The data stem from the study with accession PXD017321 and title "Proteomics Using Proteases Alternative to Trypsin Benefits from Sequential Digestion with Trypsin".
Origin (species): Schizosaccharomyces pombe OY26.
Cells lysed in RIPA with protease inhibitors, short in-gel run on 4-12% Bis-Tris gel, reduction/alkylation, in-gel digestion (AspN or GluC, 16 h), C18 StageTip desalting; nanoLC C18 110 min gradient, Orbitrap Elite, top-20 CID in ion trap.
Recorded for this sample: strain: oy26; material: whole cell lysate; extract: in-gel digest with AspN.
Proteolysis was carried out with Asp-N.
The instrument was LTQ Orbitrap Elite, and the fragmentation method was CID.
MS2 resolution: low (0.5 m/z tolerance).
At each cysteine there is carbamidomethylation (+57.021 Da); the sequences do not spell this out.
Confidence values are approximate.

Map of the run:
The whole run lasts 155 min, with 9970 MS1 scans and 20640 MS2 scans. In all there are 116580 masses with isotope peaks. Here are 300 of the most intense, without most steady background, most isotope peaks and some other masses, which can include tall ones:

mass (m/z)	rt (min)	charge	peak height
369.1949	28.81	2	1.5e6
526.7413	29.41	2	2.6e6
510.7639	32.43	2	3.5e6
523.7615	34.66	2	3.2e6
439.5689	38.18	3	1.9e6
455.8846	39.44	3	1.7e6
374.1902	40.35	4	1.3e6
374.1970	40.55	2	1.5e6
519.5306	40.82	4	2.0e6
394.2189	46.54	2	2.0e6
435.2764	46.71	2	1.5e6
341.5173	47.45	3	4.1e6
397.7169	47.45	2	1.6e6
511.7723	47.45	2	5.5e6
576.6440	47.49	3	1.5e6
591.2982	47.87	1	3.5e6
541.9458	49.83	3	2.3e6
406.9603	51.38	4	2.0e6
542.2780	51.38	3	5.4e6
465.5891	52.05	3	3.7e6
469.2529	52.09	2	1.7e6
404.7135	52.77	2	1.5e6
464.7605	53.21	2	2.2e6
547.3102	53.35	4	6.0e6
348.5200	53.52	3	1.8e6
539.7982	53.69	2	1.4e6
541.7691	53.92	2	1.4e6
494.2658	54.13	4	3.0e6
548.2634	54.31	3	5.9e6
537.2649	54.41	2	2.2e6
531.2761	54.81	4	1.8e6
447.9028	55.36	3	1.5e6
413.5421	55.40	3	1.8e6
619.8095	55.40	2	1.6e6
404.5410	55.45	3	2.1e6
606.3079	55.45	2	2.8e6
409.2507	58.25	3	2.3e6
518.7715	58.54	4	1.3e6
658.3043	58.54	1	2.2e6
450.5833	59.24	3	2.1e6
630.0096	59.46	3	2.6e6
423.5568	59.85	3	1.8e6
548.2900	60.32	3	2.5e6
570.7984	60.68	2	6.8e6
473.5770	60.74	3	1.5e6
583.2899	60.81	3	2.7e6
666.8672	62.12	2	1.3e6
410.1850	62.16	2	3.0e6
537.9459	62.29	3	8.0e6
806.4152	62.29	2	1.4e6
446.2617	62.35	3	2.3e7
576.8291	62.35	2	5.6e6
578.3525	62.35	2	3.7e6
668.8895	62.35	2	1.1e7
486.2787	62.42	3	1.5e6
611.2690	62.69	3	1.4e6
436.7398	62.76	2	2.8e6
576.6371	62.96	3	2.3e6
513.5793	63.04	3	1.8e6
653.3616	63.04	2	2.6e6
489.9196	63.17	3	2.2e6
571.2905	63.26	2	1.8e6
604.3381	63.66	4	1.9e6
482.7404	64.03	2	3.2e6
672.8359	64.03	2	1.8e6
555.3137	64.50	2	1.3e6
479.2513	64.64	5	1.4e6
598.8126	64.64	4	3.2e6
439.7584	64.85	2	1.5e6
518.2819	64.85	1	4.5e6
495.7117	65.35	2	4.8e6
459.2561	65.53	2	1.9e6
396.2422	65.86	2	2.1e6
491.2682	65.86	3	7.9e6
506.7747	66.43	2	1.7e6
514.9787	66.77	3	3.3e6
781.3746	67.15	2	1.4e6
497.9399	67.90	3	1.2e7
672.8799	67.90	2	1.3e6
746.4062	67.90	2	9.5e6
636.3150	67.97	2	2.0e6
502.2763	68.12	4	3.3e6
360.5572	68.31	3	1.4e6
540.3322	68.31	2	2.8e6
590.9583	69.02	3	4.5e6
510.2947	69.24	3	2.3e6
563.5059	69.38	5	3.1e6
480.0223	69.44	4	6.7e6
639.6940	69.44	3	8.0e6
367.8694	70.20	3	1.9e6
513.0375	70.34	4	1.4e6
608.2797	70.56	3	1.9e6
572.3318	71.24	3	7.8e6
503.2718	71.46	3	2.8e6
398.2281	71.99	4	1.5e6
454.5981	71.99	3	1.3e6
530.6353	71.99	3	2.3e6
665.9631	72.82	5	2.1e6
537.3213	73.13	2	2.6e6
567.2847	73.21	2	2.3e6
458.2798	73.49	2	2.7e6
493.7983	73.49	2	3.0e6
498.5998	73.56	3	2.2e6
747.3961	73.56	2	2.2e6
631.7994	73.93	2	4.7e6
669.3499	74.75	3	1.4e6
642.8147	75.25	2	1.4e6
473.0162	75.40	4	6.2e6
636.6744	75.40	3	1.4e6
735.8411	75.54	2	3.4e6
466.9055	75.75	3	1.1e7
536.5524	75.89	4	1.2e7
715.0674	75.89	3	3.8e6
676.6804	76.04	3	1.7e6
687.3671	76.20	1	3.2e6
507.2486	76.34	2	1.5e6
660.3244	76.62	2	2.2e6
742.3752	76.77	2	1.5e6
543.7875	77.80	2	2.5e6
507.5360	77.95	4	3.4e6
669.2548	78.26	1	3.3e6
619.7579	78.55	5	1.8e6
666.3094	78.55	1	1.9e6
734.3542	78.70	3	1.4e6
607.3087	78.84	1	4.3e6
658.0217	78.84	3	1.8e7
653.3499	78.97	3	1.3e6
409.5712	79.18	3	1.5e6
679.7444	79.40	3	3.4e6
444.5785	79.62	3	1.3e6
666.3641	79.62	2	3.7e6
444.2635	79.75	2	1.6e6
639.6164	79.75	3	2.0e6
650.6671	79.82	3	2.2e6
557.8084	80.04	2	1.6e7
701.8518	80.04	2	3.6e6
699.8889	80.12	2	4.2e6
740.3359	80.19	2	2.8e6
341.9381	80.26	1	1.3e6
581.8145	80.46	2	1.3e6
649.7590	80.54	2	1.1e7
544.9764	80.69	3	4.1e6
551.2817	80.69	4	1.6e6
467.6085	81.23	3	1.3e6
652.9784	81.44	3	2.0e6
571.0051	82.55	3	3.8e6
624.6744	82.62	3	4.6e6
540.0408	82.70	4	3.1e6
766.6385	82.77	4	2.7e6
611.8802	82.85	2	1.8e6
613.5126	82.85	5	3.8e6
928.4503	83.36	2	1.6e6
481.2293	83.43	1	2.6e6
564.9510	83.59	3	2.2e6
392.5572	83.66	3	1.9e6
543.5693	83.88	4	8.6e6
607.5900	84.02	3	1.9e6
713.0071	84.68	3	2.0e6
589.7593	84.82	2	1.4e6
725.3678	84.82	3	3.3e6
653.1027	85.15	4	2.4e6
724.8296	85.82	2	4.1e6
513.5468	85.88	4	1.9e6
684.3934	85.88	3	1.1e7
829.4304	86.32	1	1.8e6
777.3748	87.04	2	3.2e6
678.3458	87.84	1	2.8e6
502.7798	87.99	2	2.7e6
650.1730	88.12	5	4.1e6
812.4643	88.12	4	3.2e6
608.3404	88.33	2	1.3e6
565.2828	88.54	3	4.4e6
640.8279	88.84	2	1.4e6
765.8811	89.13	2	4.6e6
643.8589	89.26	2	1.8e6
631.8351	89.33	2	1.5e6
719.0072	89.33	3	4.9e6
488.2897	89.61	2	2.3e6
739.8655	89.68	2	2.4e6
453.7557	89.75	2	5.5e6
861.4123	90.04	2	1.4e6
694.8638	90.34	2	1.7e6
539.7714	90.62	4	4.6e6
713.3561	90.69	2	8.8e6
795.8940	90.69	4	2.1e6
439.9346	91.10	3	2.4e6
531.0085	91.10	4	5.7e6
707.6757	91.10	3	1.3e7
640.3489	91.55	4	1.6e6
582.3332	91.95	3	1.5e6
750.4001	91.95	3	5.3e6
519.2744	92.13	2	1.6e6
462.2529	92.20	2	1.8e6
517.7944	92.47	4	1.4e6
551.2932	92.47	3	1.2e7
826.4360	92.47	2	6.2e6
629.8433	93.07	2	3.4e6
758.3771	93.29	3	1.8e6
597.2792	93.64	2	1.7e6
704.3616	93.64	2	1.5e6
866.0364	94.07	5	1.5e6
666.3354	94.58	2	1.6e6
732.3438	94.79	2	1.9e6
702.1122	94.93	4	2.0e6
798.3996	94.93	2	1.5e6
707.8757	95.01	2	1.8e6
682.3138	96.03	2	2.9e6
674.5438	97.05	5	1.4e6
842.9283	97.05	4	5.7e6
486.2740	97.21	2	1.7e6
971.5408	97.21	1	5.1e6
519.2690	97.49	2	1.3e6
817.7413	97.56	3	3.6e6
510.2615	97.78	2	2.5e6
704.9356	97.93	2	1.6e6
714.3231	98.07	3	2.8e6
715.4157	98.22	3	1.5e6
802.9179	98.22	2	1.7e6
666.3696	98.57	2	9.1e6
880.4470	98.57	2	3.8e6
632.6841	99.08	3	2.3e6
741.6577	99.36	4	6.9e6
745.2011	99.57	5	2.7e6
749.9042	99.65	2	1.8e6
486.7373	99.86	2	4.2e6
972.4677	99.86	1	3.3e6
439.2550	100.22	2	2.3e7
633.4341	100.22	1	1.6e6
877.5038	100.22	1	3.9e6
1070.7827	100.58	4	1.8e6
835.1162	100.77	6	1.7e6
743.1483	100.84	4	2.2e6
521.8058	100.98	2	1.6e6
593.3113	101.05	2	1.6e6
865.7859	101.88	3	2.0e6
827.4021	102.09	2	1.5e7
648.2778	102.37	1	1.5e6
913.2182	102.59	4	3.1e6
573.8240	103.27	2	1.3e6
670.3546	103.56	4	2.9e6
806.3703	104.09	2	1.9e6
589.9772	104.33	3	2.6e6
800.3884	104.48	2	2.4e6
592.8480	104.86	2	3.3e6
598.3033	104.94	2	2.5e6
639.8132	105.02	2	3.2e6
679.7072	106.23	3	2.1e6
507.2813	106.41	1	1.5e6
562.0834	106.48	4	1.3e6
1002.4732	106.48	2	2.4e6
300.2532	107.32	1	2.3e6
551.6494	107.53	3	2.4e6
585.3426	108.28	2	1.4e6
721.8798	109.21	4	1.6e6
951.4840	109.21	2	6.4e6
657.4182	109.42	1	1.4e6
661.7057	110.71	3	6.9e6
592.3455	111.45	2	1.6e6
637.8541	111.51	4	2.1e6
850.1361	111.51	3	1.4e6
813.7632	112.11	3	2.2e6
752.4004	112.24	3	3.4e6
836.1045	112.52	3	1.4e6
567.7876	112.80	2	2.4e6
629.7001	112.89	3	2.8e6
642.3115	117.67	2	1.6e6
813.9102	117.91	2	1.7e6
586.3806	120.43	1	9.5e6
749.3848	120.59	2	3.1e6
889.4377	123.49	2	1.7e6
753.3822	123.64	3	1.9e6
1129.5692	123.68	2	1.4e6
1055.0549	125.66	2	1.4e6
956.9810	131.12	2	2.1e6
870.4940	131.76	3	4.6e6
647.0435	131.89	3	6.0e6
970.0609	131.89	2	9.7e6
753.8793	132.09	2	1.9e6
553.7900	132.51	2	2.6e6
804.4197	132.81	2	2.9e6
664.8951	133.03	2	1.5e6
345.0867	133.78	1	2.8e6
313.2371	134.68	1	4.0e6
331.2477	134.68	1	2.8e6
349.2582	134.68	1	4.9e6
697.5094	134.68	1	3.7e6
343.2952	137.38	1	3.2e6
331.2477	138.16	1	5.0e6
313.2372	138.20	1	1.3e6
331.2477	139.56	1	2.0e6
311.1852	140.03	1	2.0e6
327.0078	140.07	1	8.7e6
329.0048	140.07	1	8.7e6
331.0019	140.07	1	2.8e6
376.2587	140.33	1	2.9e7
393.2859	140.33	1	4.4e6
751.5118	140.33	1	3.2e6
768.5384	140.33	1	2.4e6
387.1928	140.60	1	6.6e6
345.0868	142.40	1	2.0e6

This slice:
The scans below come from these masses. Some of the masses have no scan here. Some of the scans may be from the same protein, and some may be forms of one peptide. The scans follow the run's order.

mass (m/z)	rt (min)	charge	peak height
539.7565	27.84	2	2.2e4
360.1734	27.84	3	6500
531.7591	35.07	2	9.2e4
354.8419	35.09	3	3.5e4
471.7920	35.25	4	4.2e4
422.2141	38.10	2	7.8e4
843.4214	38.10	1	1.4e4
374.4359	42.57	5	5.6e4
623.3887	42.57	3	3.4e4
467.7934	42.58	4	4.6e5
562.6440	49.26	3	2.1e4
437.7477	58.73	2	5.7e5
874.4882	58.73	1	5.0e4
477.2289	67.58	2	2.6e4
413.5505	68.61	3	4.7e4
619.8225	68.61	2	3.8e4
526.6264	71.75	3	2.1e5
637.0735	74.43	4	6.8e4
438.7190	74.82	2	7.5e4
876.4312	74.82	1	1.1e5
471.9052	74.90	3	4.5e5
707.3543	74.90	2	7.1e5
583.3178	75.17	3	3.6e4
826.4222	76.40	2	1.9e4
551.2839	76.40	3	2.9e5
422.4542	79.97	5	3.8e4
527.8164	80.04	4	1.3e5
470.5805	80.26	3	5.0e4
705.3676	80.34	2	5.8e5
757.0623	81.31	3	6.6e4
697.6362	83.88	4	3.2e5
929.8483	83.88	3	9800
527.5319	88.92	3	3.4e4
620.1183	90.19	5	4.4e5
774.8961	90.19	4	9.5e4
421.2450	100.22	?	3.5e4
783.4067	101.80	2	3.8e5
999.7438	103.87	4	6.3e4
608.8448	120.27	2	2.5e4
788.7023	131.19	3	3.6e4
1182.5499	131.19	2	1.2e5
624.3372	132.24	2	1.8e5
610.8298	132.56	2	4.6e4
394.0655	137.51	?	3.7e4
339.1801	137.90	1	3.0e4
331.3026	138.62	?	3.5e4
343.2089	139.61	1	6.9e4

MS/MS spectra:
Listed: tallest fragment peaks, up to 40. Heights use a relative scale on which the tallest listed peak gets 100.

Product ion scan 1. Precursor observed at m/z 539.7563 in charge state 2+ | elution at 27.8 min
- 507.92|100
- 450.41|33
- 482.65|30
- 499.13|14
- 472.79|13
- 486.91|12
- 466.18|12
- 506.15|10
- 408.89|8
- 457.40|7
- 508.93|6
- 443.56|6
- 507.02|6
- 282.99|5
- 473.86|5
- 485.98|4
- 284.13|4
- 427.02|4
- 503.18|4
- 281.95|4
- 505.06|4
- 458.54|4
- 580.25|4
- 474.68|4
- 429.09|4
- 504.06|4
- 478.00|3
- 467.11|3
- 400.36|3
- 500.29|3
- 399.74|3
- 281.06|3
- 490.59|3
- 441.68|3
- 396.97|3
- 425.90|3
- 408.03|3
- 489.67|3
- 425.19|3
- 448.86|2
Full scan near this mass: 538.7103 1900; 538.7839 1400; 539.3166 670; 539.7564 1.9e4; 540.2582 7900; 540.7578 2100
Putative IDs:
1) DRNLGSRNM(+15.99) [90%]
Labelled peaks: 580.25: y5, 482.65: y8²⁺, 499.13: b4, 506.15: y4-NH3, 500.29: b4 M+1

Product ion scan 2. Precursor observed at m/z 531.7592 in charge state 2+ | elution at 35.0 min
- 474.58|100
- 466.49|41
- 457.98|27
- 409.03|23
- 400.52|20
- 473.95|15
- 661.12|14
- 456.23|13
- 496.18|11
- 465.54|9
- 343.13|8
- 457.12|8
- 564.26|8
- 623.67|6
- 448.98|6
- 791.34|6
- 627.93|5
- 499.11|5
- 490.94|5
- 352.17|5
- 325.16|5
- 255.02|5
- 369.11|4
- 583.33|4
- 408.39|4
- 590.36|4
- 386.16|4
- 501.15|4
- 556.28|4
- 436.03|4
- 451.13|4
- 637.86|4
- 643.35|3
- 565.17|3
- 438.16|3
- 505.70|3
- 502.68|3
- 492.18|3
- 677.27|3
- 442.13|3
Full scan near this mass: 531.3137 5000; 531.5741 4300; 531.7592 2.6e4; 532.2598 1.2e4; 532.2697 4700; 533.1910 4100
Compared with scan 1, the neutral mass is about 15.99 Da lighter. Recurring here: scan 1's b4. Moved by the same mass, divided by the ion's charge: that scan's y5 to 564.26, y8²⁺ to 474.58.
Putative IDs:
1) DRNLGSRNM [99%]
Labelled peaks: 564.26: y5, 677.27: y6, 791.34: y7, 474.58: y8²⁺, 386.16: b3, 499.11: b4, 556.28: b5, 643.35: b6, 400.52: b7²⁺, 255.02: b2-NH3, 369.11: b3-NH3, 565.17: y5 M+1

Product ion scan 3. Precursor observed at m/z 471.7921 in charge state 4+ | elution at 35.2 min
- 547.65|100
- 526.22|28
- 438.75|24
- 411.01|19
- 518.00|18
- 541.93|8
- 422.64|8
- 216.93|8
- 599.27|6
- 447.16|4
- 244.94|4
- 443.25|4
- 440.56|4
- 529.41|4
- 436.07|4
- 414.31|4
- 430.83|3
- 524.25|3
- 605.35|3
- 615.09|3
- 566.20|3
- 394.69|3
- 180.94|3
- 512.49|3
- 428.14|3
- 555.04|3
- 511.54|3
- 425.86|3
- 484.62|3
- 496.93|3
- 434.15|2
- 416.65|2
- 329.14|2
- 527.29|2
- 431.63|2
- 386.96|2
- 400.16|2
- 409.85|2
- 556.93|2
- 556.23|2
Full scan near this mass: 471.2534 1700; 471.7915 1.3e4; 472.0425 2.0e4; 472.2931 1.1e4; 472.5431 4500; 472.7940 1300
Putative IDs:
1) DEPVKM(+15.99)RKVKKLVKVA [90%]
Labelled peaks: 529.41: y5, 547.65: y14³⁺, 244.94: b2

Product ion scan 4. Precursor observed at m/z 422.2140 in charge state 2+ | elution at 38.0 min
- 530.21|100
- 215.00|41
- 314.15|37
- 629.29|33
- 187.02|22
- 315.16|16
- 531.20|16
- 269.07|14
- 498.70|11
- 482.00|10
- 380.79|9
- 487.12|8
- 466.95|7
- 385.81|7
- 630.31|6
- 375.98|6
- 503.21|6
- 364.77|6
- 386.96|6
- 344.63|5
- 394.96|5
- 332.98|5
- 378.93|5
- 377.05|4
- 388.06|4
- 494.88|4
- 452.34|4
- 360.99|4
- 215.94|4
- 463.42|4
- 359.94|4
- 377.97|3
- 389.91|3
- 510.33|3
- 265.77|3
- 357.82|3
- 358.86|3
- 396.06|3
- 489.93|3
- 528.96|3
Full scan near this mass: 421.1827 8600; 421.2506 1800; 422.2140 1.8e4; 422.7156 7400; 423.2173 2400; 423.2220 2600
Putative IDs:
1) DVVPNKDG [90%]
Labelled peaks: 530.21: y5, 629.29: y6, 215.00: b2, 314.15: b3, 187.02: a2, 531.20: y5 M+1, 630.31: y6 M+1

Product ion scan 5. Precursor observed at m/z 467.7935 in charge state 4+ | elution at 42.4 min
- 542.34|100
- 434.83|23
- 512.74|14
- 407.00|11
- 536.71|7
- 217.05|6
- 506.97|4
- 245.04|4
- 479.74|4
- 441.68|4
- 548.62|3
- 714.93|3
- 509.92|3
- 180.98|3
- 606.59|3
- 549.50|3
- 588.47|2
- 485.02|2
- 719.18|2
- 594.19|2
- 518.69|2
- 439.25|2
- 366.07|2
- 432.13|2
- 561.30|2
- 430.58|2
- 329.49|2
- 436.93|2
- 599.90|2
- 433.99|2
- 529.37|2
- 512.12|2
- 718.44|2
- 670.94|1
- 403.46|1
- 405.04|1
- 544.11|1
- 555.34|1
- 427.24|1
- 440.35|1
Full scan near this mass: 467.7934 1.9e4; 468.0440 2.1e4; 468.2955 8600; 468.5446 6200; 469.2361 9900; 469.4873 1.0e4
Putative IDs:
1) DEPVKMRKVKKLVKVA [99%]
Labelled peaks: 506.97: y9²⁺, 245.04: b2, 606.59: b10²⁺, 217.05: a2, 542.34: b9²⁺ or y14³⁺

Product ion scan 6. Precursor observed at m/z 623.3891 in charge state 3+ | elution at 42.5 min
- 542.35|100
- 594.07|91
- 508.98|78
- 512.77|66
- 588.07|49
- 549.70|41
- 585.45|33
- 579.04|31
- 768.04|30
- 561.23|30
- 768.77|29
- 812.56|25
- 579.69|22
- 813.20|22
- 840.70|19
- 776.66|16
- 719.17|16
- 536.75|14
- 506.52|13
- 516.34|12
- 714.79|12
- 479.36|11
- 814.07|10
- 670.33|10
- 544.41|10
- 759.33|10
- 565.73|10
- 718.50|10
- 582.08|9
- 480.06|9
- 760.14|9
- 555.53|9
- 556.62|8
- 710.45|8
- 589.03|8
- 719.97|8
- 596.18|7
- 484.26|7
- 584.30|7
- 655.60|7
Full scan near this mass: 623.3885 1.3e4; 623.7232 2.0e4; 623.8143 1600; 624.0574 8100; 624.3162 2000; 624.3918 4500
Putative IDs:
1) DEPVKMRKVKKLVKVA [90%]
Labelled peaks: 714.79: y12²⁺, 812.56: y14²⁺, 670.33: b11²⁺, 776.66: b13²⁺, 840.70: b14²⁺, 594.07: b15³⁺, 542.35: b9²⁺ or y14³⁺

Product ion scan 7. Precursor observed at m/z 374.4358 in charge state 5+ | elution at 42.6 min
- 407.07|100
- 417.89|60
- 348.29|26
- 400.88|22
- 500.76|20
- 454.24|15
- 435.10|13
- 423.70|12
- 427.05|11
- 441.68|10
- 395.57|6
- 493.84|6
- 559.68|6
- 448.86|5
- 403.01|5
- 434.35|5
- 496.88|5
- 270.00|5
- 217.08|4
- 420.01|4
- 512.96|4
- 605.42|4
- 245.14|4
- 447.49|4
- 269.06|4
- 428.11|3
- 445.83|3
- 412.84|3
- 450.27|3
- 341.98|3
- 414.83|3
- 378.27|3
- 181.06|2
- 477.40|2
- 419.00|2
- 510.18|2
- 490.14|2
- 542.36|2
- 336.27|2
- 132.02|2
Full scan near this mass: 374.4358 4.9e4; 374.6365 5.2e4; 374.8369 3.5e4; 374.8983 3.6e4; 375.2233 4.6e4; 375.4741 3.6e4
Putative IDs:
1) DEPVKMRKVKKLVKVA [90%]
Labelled peaks: 245.14: b2, 217.08: a2

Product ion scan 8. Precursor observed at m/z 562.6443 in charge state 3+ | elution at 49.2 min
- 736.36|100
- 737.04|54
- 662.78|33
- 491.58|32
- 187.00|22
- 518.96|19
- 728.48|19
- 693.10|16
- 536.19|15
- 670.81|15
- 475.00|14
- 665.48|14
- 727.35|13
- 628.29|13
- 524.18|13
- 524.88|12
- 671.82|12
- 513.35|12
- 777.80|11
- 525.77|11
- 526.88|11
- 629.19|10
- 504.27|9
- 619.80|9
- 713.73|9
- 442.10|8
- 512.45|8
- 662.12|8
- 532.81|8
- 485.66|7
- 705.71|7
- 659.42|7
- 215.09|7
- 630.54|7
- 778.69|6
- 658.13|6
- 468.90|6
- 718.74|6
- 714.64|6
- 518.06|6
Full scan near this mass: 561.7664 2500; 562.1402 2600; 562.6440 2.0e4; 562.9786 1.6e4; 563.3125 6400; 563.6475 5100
Putative IDs:
1) DVSESKLRSKQAPQL [99%]
Labelled peaks: 693.10: y12²⁺, 736.36: y13²⁺, 491.58: y13³⁺, 215.09: b2, 518.06: b5, 665.48: b12²⁺, 713.73: b13²⁺, 187.00: a2, 628.29: b6-H2O or y11²⁺

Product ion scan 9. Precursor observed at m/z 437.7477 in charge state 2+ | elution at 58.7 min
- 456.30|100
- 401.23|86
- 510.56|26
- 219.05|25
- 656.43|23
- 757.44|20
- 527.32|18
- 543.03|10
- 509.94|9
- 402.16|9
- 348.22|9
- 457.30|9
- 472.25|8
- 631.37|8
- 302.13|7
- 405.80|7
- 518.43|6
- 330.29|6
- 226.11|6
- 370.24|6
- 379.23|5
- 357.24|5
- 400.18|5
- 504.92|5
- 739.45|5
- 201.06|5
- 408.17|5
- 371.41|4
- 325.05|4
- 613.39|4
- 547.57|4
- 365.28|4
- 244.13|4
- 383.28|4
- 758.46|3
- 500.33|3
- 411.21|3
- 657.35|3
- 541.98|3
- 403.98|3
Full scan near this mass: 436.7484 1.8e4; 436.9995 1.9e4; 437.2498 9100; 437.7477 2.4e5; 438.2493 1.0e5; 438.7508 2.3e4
Putative IDs:
1) DKLVAETV [99%]
Labelled peaks: 219.05: y2, 348.22: y3, 518.43: y5, 631.37: y6, 244.13: b2, 357.24: b3, 456.30: b4, 527.32: b5, 656.43: b6, 757.44: b7, 401.23: y4-H2O, 500.33: y5-H2O, 613.39: y6-H2O, 226.11: b2-H2O, 739.45: b7-H2O, 402.16: y4-H2O M+1, 457.30: b4 M+1, 657.35: b6 M+1, 758.46: b7 M+1

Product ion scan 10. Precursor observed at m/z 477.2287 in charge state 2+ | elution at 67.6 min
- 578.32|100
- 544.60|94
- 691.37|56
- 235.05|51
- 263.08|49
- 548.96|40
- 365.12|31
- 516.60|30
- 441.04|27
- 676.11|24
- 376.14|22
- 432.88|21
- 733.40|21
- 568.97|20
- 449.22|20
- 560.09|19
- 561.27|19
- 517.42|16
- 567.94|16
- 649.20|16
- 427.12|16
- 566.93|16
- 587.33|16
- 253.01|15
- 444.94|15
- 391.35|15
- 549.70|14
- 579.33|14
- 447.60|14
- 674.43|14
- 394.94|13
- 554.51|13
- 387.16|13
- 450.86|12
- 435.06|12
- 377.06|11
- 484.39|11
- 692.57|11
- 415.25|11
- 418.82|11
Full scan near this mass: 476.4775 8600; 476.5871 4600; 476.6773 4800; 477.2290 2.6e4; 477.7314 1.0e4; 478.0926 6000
Putative IDs:
1) DFINSRMA [95%]
Labelled peaks: 578.32: y5, 691.37: y6, 263.08: b2, 376.14: b3, 733.40: b6, 235.05: a2, 579.33: y5 M+1, 692.57: y6 M+1

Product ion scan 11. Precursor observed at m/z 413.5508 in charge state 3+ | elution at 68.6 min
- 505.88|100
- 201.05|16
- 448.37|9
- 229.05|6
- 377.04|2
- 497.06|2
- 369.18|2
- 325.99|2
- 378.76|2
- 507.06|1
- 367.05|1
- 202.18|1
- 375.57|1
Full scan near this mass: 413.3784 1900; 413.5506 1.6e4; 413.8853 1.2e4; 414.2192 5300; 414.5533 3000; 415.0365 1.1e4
Putative IDs:
1) DIDASSFIKRS [90%]
Labelled peaks: 448.37: y8²⁺, 505.88: y9²⁺, 229.05: b2, 201.05: a2

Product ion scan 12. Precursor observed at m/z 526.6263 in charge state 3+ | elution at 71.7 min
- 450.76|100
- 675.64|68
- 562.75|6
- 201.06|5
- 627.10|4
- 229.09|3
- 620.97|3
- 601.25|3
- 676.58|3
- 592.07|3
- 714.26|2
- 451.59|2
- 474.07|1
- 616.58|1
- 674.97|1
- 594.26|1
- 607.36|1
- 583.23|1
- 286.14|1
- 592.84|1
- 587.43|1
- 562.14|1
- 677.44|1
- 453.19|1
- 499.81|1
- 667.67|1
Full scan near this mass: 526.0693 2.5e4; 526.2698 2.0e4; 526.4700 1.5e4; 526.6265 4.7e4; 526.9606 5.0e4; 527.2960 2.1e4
Putative IDs:
1) DLPEPESPRRVAIV [60%]
Labelled peaks: 562.75: y10²⁺, 627.10: y11²⁺, 675.64: y12²⁺, 450.76: y12³⁺, 229.09: b2, 201.06: a2

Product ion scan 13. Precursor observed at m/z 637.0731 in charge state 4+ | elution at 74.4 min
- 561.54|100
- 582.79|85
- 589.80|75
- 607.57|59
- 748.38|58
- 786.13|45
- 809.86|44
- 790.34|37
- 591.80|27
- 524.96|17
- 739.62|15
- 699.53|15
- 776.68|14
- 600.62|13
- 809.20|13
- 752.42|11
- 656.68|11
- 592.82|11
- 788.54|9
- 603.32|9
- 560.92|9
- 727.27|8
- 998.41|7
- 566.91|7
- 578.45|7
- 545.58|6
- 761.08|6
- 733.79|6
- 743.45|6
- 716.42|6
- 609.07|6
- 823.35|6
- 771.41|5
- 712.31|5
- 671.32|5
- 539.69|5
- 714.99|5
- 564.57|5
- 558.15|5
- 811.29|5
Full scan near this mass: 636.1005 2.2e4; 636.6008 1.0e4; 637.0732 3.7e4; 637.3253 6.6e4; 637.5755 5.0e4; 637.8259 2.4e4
Putative IDs:
1) DRLPTEVLEKYREAEHQM(+15.99)IAT [80%]
Labelled peaks: 716.42: y6, 712.31: b6, 591.80: b10²⁺, 656.68: b16³⁺, 748.38: b18³⁺, 786.13: b19³⁺, 809.86: b20³⁺

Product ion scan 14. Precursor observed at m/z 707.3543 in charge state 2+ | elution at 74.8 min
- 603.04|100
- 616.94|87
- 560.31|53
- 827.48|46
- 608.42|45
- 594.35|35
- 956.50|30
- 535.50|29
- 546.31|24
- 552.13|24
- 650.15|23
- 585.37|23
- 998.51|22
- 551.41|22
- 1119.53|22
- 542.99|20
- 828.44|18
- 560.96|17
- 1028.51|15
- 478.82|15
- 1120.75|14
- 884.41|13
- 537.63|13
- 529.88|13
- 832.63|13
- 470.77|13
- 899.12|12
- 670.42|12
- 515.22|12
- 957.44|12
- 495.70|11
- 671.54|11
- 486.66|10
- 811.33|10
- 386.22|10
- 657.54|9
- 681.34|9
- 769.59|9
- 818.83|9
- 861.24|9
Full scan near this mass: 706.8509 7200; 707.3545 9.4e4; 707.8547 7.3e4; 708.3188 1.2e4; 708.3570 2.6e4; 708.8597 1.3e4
Putative IDs:
1) DRKNALEEYIY [99%]
Labelled peaks: 650.15: y10²⁺, 585.37: b5, 827.48: b7, 956.50: b8, 1119.53: b9, 560.31: b9²⁺, 616.94: b10²⁺, 811.33: y6-H2O, 681.34: b6-NH3, 828.44: b7 M+1, 957.44: b8 M+1

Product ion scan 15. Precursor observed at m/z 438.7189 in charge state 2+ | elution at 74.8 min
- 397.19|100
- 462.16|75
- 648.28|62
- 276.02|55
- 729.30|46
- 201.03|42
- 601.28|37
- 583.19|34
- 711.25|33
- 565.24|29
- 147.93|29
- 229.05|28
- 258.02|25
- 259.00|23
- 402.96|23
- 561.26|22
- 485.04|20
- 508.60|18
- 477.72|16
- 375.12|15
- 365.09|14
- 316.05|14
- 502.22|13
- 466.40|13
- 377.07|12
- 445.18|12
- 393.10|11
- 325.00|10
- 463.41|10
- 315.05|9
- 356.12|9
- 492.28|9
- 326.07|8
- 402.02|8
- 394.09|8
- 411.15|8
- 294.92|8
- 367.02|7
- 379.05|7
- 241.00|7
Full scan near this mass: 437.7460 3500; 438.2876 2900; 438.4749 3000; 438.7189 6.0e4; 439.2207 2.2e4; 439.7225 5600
Putative IDs:
1) DLSVSVQE [99%]
Labelled peaks: 147.93: y1, 276.02: y2, 375.12: y3, 462.16: y4, 561.26: y5, 648.28: y6, 229.05: b2, 316.05: b3, 502.22: b5, 601.28: b6, 729.30: b7, 258.02: y2-H2O, 445.18: y4-NH3, 397.19: b4-H2O, 583.19: b6-H2O, 711.25: b7-H2O, 201.03: a2

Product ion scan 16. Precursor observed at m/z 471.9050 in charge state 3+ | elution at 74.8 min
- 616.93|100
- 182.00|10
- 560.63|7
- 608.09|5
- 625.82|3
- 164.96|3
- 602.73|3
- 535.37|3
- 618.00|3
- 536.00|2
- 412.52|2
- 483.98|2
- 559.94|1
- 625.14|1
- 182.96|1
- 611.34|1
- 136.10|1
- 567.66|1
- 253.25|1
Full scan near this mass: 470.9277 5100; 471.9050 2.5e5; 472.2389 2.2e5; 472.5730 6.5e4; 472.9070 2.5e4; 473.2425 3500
Putative IDs:
1) DRKNALEEYIY [90%]
Labelled peaks: 182.00: y1, 560.63: b9²⁺, 616.93: b10²⁺, 608.09: b10-H2O²⁺

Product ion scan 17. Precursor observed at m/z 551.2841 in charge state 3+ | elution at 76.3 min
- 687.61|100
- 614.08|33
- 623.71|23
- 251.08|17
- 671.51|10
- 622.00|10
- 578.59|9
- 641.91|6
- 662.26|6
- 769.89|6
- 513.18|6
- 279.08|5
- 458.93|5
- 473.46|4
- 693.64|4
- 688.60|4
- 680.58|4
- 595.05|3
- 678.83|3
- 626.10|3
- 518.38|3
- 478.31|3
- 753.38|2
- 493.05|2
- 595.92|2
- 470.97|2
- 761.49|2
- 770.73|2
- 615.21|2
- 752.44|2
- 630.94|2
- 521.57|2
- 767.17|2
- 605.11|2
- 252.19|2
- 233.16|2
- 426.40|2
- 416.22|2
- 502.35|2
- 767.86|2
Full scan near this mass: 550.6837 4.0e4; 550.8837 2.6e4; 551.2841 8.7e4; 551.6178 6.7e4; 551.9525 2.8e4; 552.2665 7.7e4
Putative IDs:
1) DYFAAEFKEKYKI [99%]
Labelled peaks: 680.58: y5, 578.59: y9²⁺, 614.08: y10²⁺, 687.61: y11²⁺, 279.08: b2, 251.08: a2

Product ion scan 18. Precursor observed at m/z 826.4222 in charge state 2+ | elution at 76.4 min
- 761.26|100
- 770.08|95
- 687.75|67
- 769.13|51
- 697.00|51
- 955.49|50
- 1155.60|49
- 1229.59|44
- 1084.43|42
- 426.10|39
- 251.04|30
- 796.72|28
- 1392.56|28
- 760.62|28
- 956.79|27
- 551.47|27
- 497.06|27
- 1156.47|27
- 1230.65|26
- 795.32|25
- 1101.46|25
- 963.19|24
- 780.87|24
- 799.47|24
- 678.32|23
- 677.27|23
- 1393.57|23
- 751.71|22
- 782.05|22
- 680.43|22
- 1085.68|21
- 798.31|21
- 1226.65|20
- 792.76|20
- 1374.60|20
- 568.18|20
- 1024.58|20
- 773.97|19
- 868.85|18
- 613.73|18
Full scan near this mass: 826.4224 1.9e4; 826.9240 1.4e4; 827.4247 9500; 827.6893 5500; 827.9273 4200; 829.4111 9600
Putative IDs:
1) DYFAAEFKEKYKI [99%]
Labelled peaks: 680.43: y5, 955.49: y7, 1084.43: y8, 1155.60: y9, 1226.65: y10, 613.73: y10²⁺, 769.13: y12²⁺, 426.10: b3, 497.06: b4, 568.18: b5, 1101.46: b9, 1229.59: b10, 1392.56: b11, 697.00: b11²⁺, 678.32: y11-H2O²⁺, 1374.60: b11-H2O, 251.04: a2, 551.47: y4 or b9²⁺, 687.75: y11²⁺ or b11-H2O²⁺, 1156.47: y9 M+1, 1230.65: b10 M+1, 1393.57: b11 M+1

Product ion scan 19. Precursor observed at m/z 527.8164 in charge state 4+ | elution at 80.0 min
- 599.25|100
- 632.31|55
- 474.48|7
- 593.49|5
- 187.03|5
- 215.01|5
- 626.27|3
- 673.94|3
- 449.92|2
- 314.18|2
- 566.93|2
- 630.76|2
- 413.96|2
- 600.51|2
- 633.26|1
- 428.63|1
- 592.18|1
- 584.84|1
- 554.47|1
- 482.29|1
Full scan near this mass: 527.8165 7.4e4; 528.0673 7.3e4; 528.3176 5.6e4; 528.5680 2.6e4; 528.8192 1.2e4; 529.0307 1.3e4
Putative IDs:
1) DVVPNKDGDLSIVKIKVRL [90%]
Labelled peaks: 566.93: y15³⁺, 599.25: y16³⁺, 632.31: y17³⁺, 215.01: b2, 314.18: b3, 187.03: a2

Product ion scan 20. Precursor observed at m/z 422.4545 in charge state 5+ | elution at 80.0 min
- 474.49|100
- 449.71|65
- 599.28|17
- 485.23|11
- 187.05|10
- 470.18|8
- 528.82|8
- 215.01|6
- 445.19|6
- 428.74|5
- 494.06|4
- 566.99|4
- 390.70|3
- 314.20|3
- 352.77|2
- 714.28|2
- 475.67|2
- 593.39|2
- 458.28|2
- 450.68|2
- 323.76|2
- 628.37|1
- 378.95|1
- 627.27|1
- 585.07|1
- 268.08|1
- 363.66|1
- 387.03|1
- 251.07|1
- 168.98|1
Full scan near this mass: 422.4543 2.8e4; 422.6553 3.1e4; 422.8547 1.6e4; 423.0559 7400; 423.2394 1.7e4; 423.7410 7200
Same neutral mass as scan 19, in a different charge state and at about the same time. Shared peaks include that scan's b2, b3 and y16³⁺.
Putative IDs:
1) DVVPNKDGDLSIVKIKVRL [99%]
Labelled peaks: 485.23: y8²⁺, 352.77: y9³⁺, 599.28: y16³⁺, 215.01: b2, 314.20: b3, 187.05: a2, 528.82: y14³⁺ or y9²⁺

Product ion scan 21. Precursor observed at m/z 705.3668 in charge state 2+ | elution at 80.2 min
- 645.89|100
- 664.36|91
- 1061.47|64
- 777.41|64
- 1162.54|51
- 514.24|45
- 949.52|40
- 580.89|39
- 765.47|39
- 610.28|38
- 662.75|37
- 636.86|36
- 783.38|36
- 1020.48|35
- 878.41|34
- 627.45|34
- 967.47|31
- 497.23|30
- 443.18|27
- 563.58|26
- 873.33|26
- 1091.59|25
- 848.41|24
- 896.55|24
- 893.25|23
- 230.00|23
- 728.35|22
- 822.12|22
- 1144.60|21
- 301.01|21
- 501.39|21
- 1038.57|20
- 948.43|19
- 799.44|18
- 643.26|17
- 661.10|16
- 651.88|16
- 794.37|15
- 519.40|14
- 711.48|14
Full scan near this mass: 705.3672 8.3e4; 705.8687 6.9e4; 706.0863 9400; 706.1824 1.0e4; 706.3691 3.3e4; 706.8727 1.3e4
Putative IDs:
1) DNAAAALTYGITKT [99%]
Labelled peaks: 519.40: y5, 783.38: y7, 896.55: y8, 967.47: y9, 1038.57: y10, 230.00: b2, 301.01: b3, 443.18: b5, 514.24: b6, 728.35: b8, 948.43: b10, 1061.47: b11, 1162.54: b12, 645.89: b13²⁺, 664.36: y6-H2O, 1091.59: y11-H2O, 497.23: b6-NH3, 610.28: b7-NH3, 873.33: b9-H2O, 1144.60: b12-H2O

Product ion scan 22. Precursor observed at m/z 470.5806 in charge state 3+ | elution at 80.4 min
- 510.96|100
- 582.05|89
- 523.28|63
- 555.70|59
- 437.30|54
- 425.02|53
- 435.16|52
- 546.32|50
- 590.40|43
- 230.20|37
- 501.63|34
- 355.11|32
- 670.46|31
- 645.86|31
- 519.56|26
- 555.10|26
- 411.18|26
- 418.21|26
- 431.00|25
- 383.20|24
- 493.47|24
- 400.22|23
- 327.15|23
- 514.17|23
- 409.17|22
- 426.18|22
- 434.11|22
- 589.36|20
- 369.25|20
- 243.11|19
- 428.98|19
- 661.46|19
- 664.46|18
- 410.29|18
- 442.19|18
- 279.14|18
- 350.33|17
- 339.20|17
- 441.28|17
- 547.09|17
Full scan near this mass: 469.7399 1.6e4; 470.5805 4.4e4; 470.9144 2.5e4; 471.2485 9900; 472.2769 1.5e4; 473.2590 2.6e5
The same neutral mass as scan 21, in a different charge state and at about the same time. The peaks in common include that scan's b2, b6, b13²⁺ and y5.
Putative IDs:
1) DNAAAALTYGITKT [90%]
Labelled peaks: 519.56: y5, 555.70: y11²⁺, 230.20: b2, 514.17: b6, 582.05: b12²⁺, 645.86: b13²⁺, 664.46: y6-H2O, 437.30: b9-H2O²⁺

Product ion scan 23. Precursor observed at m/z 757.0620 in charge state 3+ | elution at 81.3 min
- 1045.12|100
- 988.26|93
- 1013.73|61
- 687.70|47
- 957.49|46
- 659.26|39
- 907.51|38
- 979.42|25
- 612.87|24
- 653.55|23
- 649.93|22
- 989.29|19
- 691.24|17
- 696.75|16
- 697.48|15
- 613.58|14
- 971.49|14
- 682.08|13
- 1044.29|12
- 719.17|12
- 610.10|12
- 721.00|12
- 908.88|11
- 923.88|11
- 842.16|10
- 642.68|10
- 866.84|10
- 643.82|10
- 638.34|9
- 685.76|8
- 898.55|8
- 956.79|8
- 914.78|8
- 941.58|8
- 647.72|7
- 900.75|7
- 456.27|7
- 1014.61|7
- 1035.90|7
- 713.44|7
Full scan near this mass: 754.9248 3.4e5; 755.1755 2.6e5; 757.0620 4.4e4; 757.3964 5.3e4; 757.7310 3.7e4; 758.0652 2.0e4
Putative IDs:
1) DKLVAETVDRKNALEEYIY [99%]
Labelled peaks: 649.93: y10²⁺, 907.51: y15²⁺, 1013.73: y17²⁺, 456.27: b4, 971.49: b9, 685.76: b12²⁺, 721.00: b13²⁺, 842.16: b15²⁺, 988.26: b17²⁺, 659.26: b17³⁺, 638.34: b6-H2O or y16³⁺

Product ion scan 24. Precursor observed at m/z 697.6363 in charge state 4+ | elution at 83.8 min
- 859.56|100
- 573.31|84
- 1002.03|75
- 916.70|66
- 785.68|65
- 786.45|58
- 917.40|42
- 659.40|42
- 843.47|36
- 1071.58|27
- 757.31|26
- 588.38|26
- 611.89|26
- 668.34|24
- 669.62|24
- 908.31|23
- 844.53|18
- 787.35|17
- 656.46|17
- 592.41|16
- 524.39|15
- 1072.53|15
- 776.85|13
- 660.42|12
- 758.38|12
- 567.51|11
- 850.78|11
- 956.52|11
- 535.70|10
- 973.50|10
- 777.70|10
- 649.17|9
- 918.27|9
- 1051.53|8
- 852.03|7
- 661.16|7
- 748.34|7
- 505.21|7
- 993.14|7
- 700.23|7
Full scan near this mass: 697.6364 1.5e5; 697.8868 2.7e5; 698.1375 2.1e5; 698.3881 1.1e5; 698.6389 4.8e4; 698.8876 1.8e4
Putative IDs:
1) (+42.01)-SSRTNVVGIDFGNSKTVIAVARNRAI [90%]
Labelled peaks: 592.41: y11²⁺, 656.46: y12²⁺, 757.31: y14²⁺, 505.21: y14³⁺, 785.68: y15²⁺, 524.39: y15³⁺, 573.31: y16³⁺, 916.70: y17²⁺, 973.50: y18²⁺, 649.17: y18³⁺, 1002.03: y19²⁺, 668.34: y19³⁺, 1051.53: y20²⁺, 588.38: b5, 843.47: b8, 956.52: b9, 1071.58: b10, 844.53: b8 M+1, 1072.53: b10 M+1

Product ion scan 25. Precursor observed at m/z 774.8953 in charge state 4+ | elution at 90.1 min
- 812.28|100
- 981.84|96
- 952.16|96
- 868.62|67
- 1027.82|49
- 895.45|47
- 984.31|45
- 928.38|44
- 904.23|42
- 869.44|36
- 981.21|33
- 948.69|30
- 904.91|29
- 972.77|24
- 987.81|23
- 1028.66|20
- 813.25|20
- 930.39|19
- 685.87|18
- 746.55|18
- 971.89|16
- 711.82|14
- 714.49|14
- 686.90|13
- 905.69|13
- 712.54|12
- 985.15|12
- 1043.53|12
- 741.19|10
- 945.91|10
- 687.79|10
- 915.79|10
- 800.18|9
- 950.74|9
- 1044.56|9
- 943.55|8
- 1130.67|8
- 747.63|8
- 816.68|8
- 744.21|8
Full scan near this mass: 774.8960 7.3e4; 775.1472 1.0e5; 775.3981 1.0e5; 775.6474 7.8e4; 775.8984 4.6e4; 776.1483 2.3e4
Putative IDs:
1) DEAVARGCALSCAILSPVFRVREFHVH [90%]
Labelled peaks: 812.28: y13²⁺, 868.62: y14²⁺, 904.23: y15²⁺, 984.31: y16²⁺, 1027.82: y17²⁺, 930.39: b9, 1043.53: b10, 1130.67: b11, 981.21: b26³⁺, 1044.56: b10 M+1

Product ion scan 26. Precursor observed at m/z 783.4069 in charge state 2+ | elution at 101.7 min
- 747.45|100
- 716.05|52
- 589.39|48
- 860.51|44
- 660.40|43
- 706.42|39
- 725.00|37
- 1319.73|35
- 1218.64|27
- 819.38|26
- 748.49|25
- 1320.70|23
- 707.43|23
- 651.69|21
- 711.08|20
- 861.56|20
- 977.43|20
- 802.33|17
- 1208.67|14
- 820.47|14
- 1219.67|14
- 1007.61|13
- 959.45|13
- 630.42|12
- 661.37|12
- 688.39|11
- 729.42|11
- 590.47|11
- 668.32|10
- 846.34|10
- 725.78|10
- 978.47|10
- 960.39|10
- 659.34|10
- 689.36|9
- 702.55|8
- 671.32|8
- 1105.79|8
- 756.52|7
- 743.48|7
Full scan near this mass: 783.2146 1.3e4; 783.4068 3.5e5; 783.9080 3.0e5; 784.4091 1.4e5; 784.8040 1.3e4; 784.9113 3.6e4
Putative IDs:
1) DIESNFISAKLTEV [99%]
Labelled peaks: 589.39: y5, 660.40: y6, 747.45: y7, 860.51: y8, 1007.61: y9, 1208.67: y11, 706.42: b6, 819.38: b7, 977.43: b9, 1218.64: b11, 1319.73: b12, 725.00: b13²⁺, 729.42: y7-H2O, 688.39: b6-H2O, 802.33: b7-NH3, 959.45: b9-H2O, 590.47: y5 M+1, 661.37: y6 M+1, 707.43: b6 M+1, 748.49: y7 M+1, 820.47: b7 M+1, 861.56: y8 M+1, 978.47: b9 M+1, 1219.67: b11 M+1

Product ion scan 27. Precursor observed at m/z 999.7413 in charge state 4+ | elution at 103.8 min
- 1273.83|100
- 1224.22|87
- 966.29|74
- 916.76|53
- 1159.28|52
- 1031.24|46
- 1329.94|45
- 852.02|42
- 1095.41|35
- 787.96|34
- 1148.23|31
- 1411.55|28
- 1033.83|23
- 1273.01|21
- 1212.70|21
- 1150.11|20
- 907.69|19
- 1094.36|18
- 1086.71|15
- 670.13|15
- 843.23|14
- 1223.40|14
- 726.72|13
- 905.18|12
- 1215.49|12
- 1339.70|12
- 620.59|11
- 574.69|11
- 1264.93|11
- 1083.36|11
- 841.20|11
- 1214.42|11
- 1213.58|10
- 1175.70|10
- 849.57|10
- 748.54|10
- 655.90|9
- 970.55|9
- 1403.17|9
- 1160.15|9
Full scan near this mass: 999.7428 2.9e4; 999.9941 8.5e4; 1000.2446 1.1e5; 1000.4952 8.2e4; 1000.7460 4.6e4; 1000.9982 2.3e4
Putative IDs:
1) DLHGILVVEQAYIVEEQEVEEPVETSPEEEAEKKT [90%]
Labelled peaks: 852.02: y15²⁺, 916.76: y16²⁺, 966.29: y17²⁺, 1094.36: y19²⁺, 1159.28: y20²⁺, 1223.40: y21²⁺, 1273.01: y22²⁺, 1329.94: y23²⁺, 1411.55: y24²⁺, 748.54: b7, 1175.70: b11, 670.13: b12²⁺, 726.72: b13²⁺, 905.18: b16²⁺, 1033.83: b18²⁺, 1083.36: b19²⁺, 1150.11: y20-H2O²⁺

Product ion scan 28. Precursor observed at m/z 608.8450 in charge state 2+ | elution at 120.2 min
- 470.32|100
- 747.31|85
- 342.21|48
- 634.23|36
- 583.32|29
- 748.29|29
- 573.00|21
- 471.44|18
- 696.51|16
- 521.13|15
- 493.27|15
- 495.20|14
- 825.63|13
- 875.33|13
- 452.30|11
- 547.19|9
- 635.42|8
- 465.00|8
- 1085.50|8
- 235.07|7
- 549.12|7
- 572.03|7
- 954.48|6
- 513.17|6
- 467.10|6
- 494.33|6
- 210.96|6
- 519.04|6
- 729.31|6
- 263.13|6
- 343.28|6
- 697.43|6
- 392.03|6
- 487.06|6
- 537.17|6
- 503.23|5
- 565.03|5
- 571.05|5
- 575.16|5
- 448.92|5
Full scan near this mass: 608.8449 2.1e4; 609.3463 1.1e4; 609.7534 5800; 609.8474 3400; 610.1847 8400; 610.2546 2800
Putative IDs:
1) DFEELIKPLL [99%]
Labelled peaks: 342.21: y3, 470.32: y4, 583.32: y5, 696.51: y6, 825.63: y7, 263.13: b2, 392.03: b3, 521.13: b4, 634.23: b5, 747.31: b6, 875.33: b7, 1085.50: b9, 452.30: y4-H2O, 503.23: b4-H2O, 729.31: b6-H2O, 235.07: a2, 493.27: a4, 471.44: y4 M+1, 635.42: b5 M+1, 697.43: y6 M+1, 748.29: b6 M+1

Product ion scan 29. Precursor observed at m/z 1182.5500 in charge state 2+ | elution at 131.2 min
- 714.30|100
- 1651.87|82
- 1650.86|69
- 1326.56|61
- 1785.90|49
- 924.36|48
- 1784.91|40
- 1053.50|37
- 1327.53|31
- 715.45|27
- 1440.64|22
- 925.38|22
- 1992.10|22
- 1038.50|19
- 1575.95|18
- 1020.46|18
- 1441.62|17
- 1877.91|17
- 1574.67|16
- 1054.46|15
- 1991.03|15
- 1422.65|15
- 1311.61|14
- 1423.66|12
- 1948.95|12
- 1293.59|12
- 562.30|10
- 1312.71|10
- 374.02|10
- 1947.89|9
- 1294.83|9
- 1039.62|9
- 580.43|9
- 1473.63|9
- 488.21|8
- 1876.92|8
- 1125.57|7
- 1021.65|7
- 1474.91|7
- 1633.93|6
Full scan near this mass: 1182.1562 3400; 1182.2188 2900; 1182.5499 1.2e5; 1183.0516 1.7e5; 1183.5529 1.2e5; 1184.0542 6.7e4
Putative IDs:
1) DVTTYPITFSWEPIPENPEE [99%]
Labelled peaks: 374.02: y3, 488.21: y4, 714.30: y6, 924.36: y8, 1053.50: y9, 1326.56: y11, 1473.63: y12, 1574.67: y13, 1784.91: y15, 1947.89: y16, 580.43: b5, 1038.50: b9, 1125.57: b10, 1311.61: b11, 1440.64: b12, 1650.86: b14, 1876.92: b16, 1991.03: b17, 562.30: b5-H2O, 1020.46: b9-H2O, 1293.59: b11-H2O, 1422.65: b12-H2O, 715.45: y6 M+1, 925.38: y8 M+1, 1021.65: b9-H2O M+1, 1039.62: b9 M+1, 1054.46: y9 M+1, 1312.71: b11 M+1, 1327.53: y11 M+1, 1423.66: b12-H2O M+1, 1441.62: b12 M+1, 1651.87: b14 M+1, 1785.90: y15 M+1, 1948.95: y16 M+1, 1992.10: b17 M+1

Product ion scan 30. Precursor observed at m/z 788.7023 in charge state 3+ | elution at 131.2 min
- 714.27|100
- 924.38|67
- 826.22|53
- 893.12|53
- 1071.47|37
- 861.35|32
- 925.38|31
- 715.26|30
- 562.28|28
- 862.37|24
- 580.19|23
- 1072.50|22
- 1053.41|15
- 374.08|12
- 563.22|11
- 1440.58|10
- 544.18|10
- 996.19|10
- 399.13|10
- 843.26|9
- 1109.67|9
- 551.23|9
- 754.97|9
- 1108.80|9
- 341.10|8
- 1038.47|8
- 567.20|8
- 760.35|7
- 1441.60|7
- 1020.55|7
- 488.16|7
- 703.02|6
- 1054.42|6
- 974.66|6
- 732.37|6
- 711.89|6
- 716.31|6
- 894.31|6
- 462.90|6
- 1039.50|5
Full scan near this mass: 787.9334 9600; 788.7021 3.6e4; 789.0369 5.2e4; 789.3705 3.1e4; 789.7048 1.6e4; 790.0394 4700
The same neutral mass as scan 29, at another charge and at about the same time. Shared peaks include that scan's b5, b9, b12, y3, y4, y6, y8 and y9.
Putative IDs:
1) DVTTYPITFSWEPIPENPEE [90%]
Labelled peaks: 374.08: y3, 488.16: y4, 714.27: y6, 924.38: y8, 1053.41: y9, 580.19: b5, 1038.47: b9, 1440.58: b12, 826.22: b14²⁺, 996.19: b17²⁺, 1108.80: b19²⁺, 399.13: b4-H2O, 562.28: b5-H2O, 1020.55: b9-H2O, 711.89: b12-H2O²⁺, 760.35: b13-H2O²⁺, 715.26: y6 M+1, 925.38: y8 M+1, 1039.50: b9 M+1, 1054.42: y9 M+1, 1441.60: b12 M+1

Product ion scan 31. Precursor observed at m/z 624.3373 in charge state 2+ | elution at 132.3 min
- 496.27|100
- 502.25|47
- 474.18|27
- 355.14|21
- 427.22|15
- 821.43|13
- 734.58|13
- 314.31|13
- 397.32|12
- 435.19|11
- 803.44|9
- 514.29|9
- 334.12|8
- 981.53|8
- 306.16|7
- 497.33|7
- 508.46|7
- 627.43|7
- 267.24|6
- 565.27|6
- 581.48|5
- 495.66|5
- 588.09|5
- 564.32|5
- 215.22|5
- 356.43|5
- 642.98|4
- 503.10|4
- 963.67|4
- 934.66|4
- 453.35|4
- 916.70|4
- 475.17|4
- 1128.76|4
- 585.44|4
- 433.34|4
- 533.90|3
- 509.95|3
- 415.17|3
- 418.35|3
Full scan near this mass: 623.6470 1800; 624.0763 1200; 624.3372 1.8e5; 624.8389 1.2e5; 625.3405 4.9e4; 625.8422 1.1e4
Putative IDs:
1) DVVISIPAWFT [99%]
Labelled peaks: 267.24: y2, 453.35: y3, 734.58: y6, 821.43: y7, 934.66: y8, 215.22: b2, 314.31: b3, 427.22: b4, 514.29: b5, 627.43: b6, 981.53: b9, 1128.76: b10, 435.19: y3-H2O, 803.44: y7-H2O, 916.70: y8-H2O, 496.27: b5-H2O, 963.67: b9-H2O, 497.33: b5-H2O M+1

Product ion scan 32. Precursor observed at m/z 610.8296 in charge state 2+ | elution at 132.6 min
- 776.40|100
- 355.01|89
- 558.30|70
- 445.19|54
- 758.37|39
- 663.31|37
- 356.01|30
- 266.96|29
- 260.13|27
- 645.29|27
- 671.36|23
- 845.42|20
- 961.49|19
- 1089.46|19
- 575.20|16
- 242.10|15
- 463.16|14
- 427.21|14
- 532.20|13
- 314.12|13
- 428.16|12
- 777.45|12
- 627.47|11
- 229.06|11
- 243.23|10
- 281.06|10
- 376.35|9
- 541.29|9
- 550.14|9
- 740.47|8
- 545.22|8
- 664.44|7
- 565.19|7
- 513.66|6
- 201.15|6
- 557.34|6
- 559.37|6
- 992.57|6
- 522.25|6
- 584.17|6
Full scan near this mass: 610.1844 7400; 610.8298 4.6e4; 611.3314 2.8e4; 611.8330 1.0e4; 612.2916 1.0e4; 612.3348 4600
Putative IDs:
1) DLFSSLLGQQL [99%]
Labelled peaks: 260.13: y2, 445.19: y4, 558.30: y5, 671.36: y6, 758.37: y7, 845.42: y8, 992.57: y9, 229.06: b2, 463.16: b4, 550.14: b5, 663.31: b6, 776.40: b7, 961.49: b9, 1089.46: b10, 242.10: y2-H2O, 427.21: y4-H2O, 541.29: y5-NH3, 740.47: y7-H2O, 532.20: b5-H2O, 645.29: b6-H2O, 201.15: a2, 522.25: a5, 559.37: y5 M+1, 664.44: b6 M+1, 777.45: b7 M+1

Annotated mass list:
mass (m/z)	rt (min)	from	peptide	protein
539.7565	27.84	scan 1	DRNLGSRNM(+15.99)	pss1
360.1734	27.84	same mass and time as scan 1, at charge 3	DRNLGSRNM(+15.99)	pss1
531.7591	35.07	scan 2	DRNLGSRNM	pss1
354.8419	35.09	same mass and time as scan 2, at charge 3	DRNLGSRNM	pss1
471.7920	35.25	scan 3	DEPVKM(+15.99)RKVKKLVKVA	pss1
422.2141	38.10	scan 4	DVVPNKDG	pss1
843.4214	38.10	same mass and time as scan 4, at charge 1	DVVPNKDG	pss1
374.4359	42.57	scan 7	DEPVKMRKVKKLVKVA	pss1
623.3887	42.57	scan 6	DEPVKMRKVKKLVKVA	pss1
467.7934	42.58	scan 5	DEPVKMRKVKKLVKVA	pss1
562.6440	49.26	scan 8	DVSESKLRSKQAPQL	bfr2
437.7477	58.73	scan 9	DKLVAETV	pss1
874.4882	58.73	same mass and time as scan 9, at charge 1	DKLVAETV	pss1
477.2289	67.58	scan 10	DFINSRMA	bfr2
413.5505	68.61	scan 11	DIDASSFIKRS	pss1
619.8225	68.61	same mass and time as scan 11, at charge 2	DIDASSFIKRS	pss1
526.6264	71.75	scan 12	DLPEPESPRRVAIV (uncertain)	pss1, if the peptide is right
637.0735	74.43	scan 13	DRLPTEVLEKYREAEHQM(+15.99)IAT (uncertain)	pss1, if the peptide is right
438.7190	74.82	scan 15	DLSVSVQE	pss1
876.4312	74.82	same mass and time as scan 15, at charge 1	DLSVSVQE	pss1
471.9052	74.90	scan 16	DRKNALEEYIY	pss1
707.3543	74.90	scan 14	DRKNALEEYIY	pss1
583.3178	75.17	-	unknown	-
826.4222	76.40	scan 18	DYFAAEFKEKYKI	pss1
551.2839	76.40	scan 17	DYFAAEFKEKYKI	pss1
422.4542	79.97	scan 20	DVVPNKDGDLSIVKIKVRL	pss1
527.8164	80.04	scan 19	DVVPNKDGDLSIVKIKVRL	pss1
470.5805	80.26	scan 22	DNAAAALTYGITKT	pss1
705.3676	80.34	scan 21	DNAAAALTYGITKT	pss1
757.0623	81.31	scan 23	DKLVAETVDRKNALEEYIY	pss1
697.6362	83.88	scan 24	(+42.01)-SSRTNVVGIDFGNSKTVIAVARNRAI	pss1
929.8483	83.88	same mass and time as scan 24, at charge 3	(+42.01)-SSRTNVVGIDFGNSKTVIAVARNRAI	pss1
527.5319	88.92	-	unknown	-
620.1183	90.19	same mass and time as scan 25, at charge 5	DEAVARGCALSCAILSPVFRVREFHVH	pss1
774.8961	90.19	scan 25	DEAVARGCALSCAILSPVFRVREFHVH	pss1
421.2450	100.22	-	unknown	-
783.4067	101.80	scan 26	DIESNFISAKLTEV	pss1
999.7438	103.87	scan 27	DLHGILVVEQAYIVEEQEVEEPVETSPEEEAEKKT	pss1
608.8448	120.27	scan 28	DFEELIKPLL	pss1
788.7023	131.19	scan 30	DVTTYPITFSWEPIPENPEE	pss1
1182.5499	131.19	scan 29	DVTTYPITFSWEPIPENPEE	pss1
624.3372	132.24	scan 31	DVVISIPAWFT	pss1
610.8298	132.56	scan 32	DLFSSLLGQQL	bfr2
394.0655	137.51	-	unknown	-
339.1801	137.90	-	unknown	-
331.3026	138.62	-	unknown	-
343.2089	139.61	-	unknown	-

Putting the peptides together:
- Scans 1, 2, 3, 4, 5, 6, 7, 9, 11, 14, 15, 16, 17, 18, 19, 20, 21, 22, 23, 24, 25, 26, 27, 28, 29, 30 and 31: 18 peptides of Heat shock protein homolog pss1 (pss1, O59838). These scans cover residues 2-27, 86-99, 143-153, 177-190, 231-239, 245-257, 296-316, 371-417, 471-548 and 570-588 of its 720 residues. Scans 12 and 13 may belong here too.
- Scans 8, 10 and 32: 3 peptides of Protein bfr2 (bfr2, Q9US05). These scans cover residues 51-65, 343-350 and 410-420 of its 452 residues.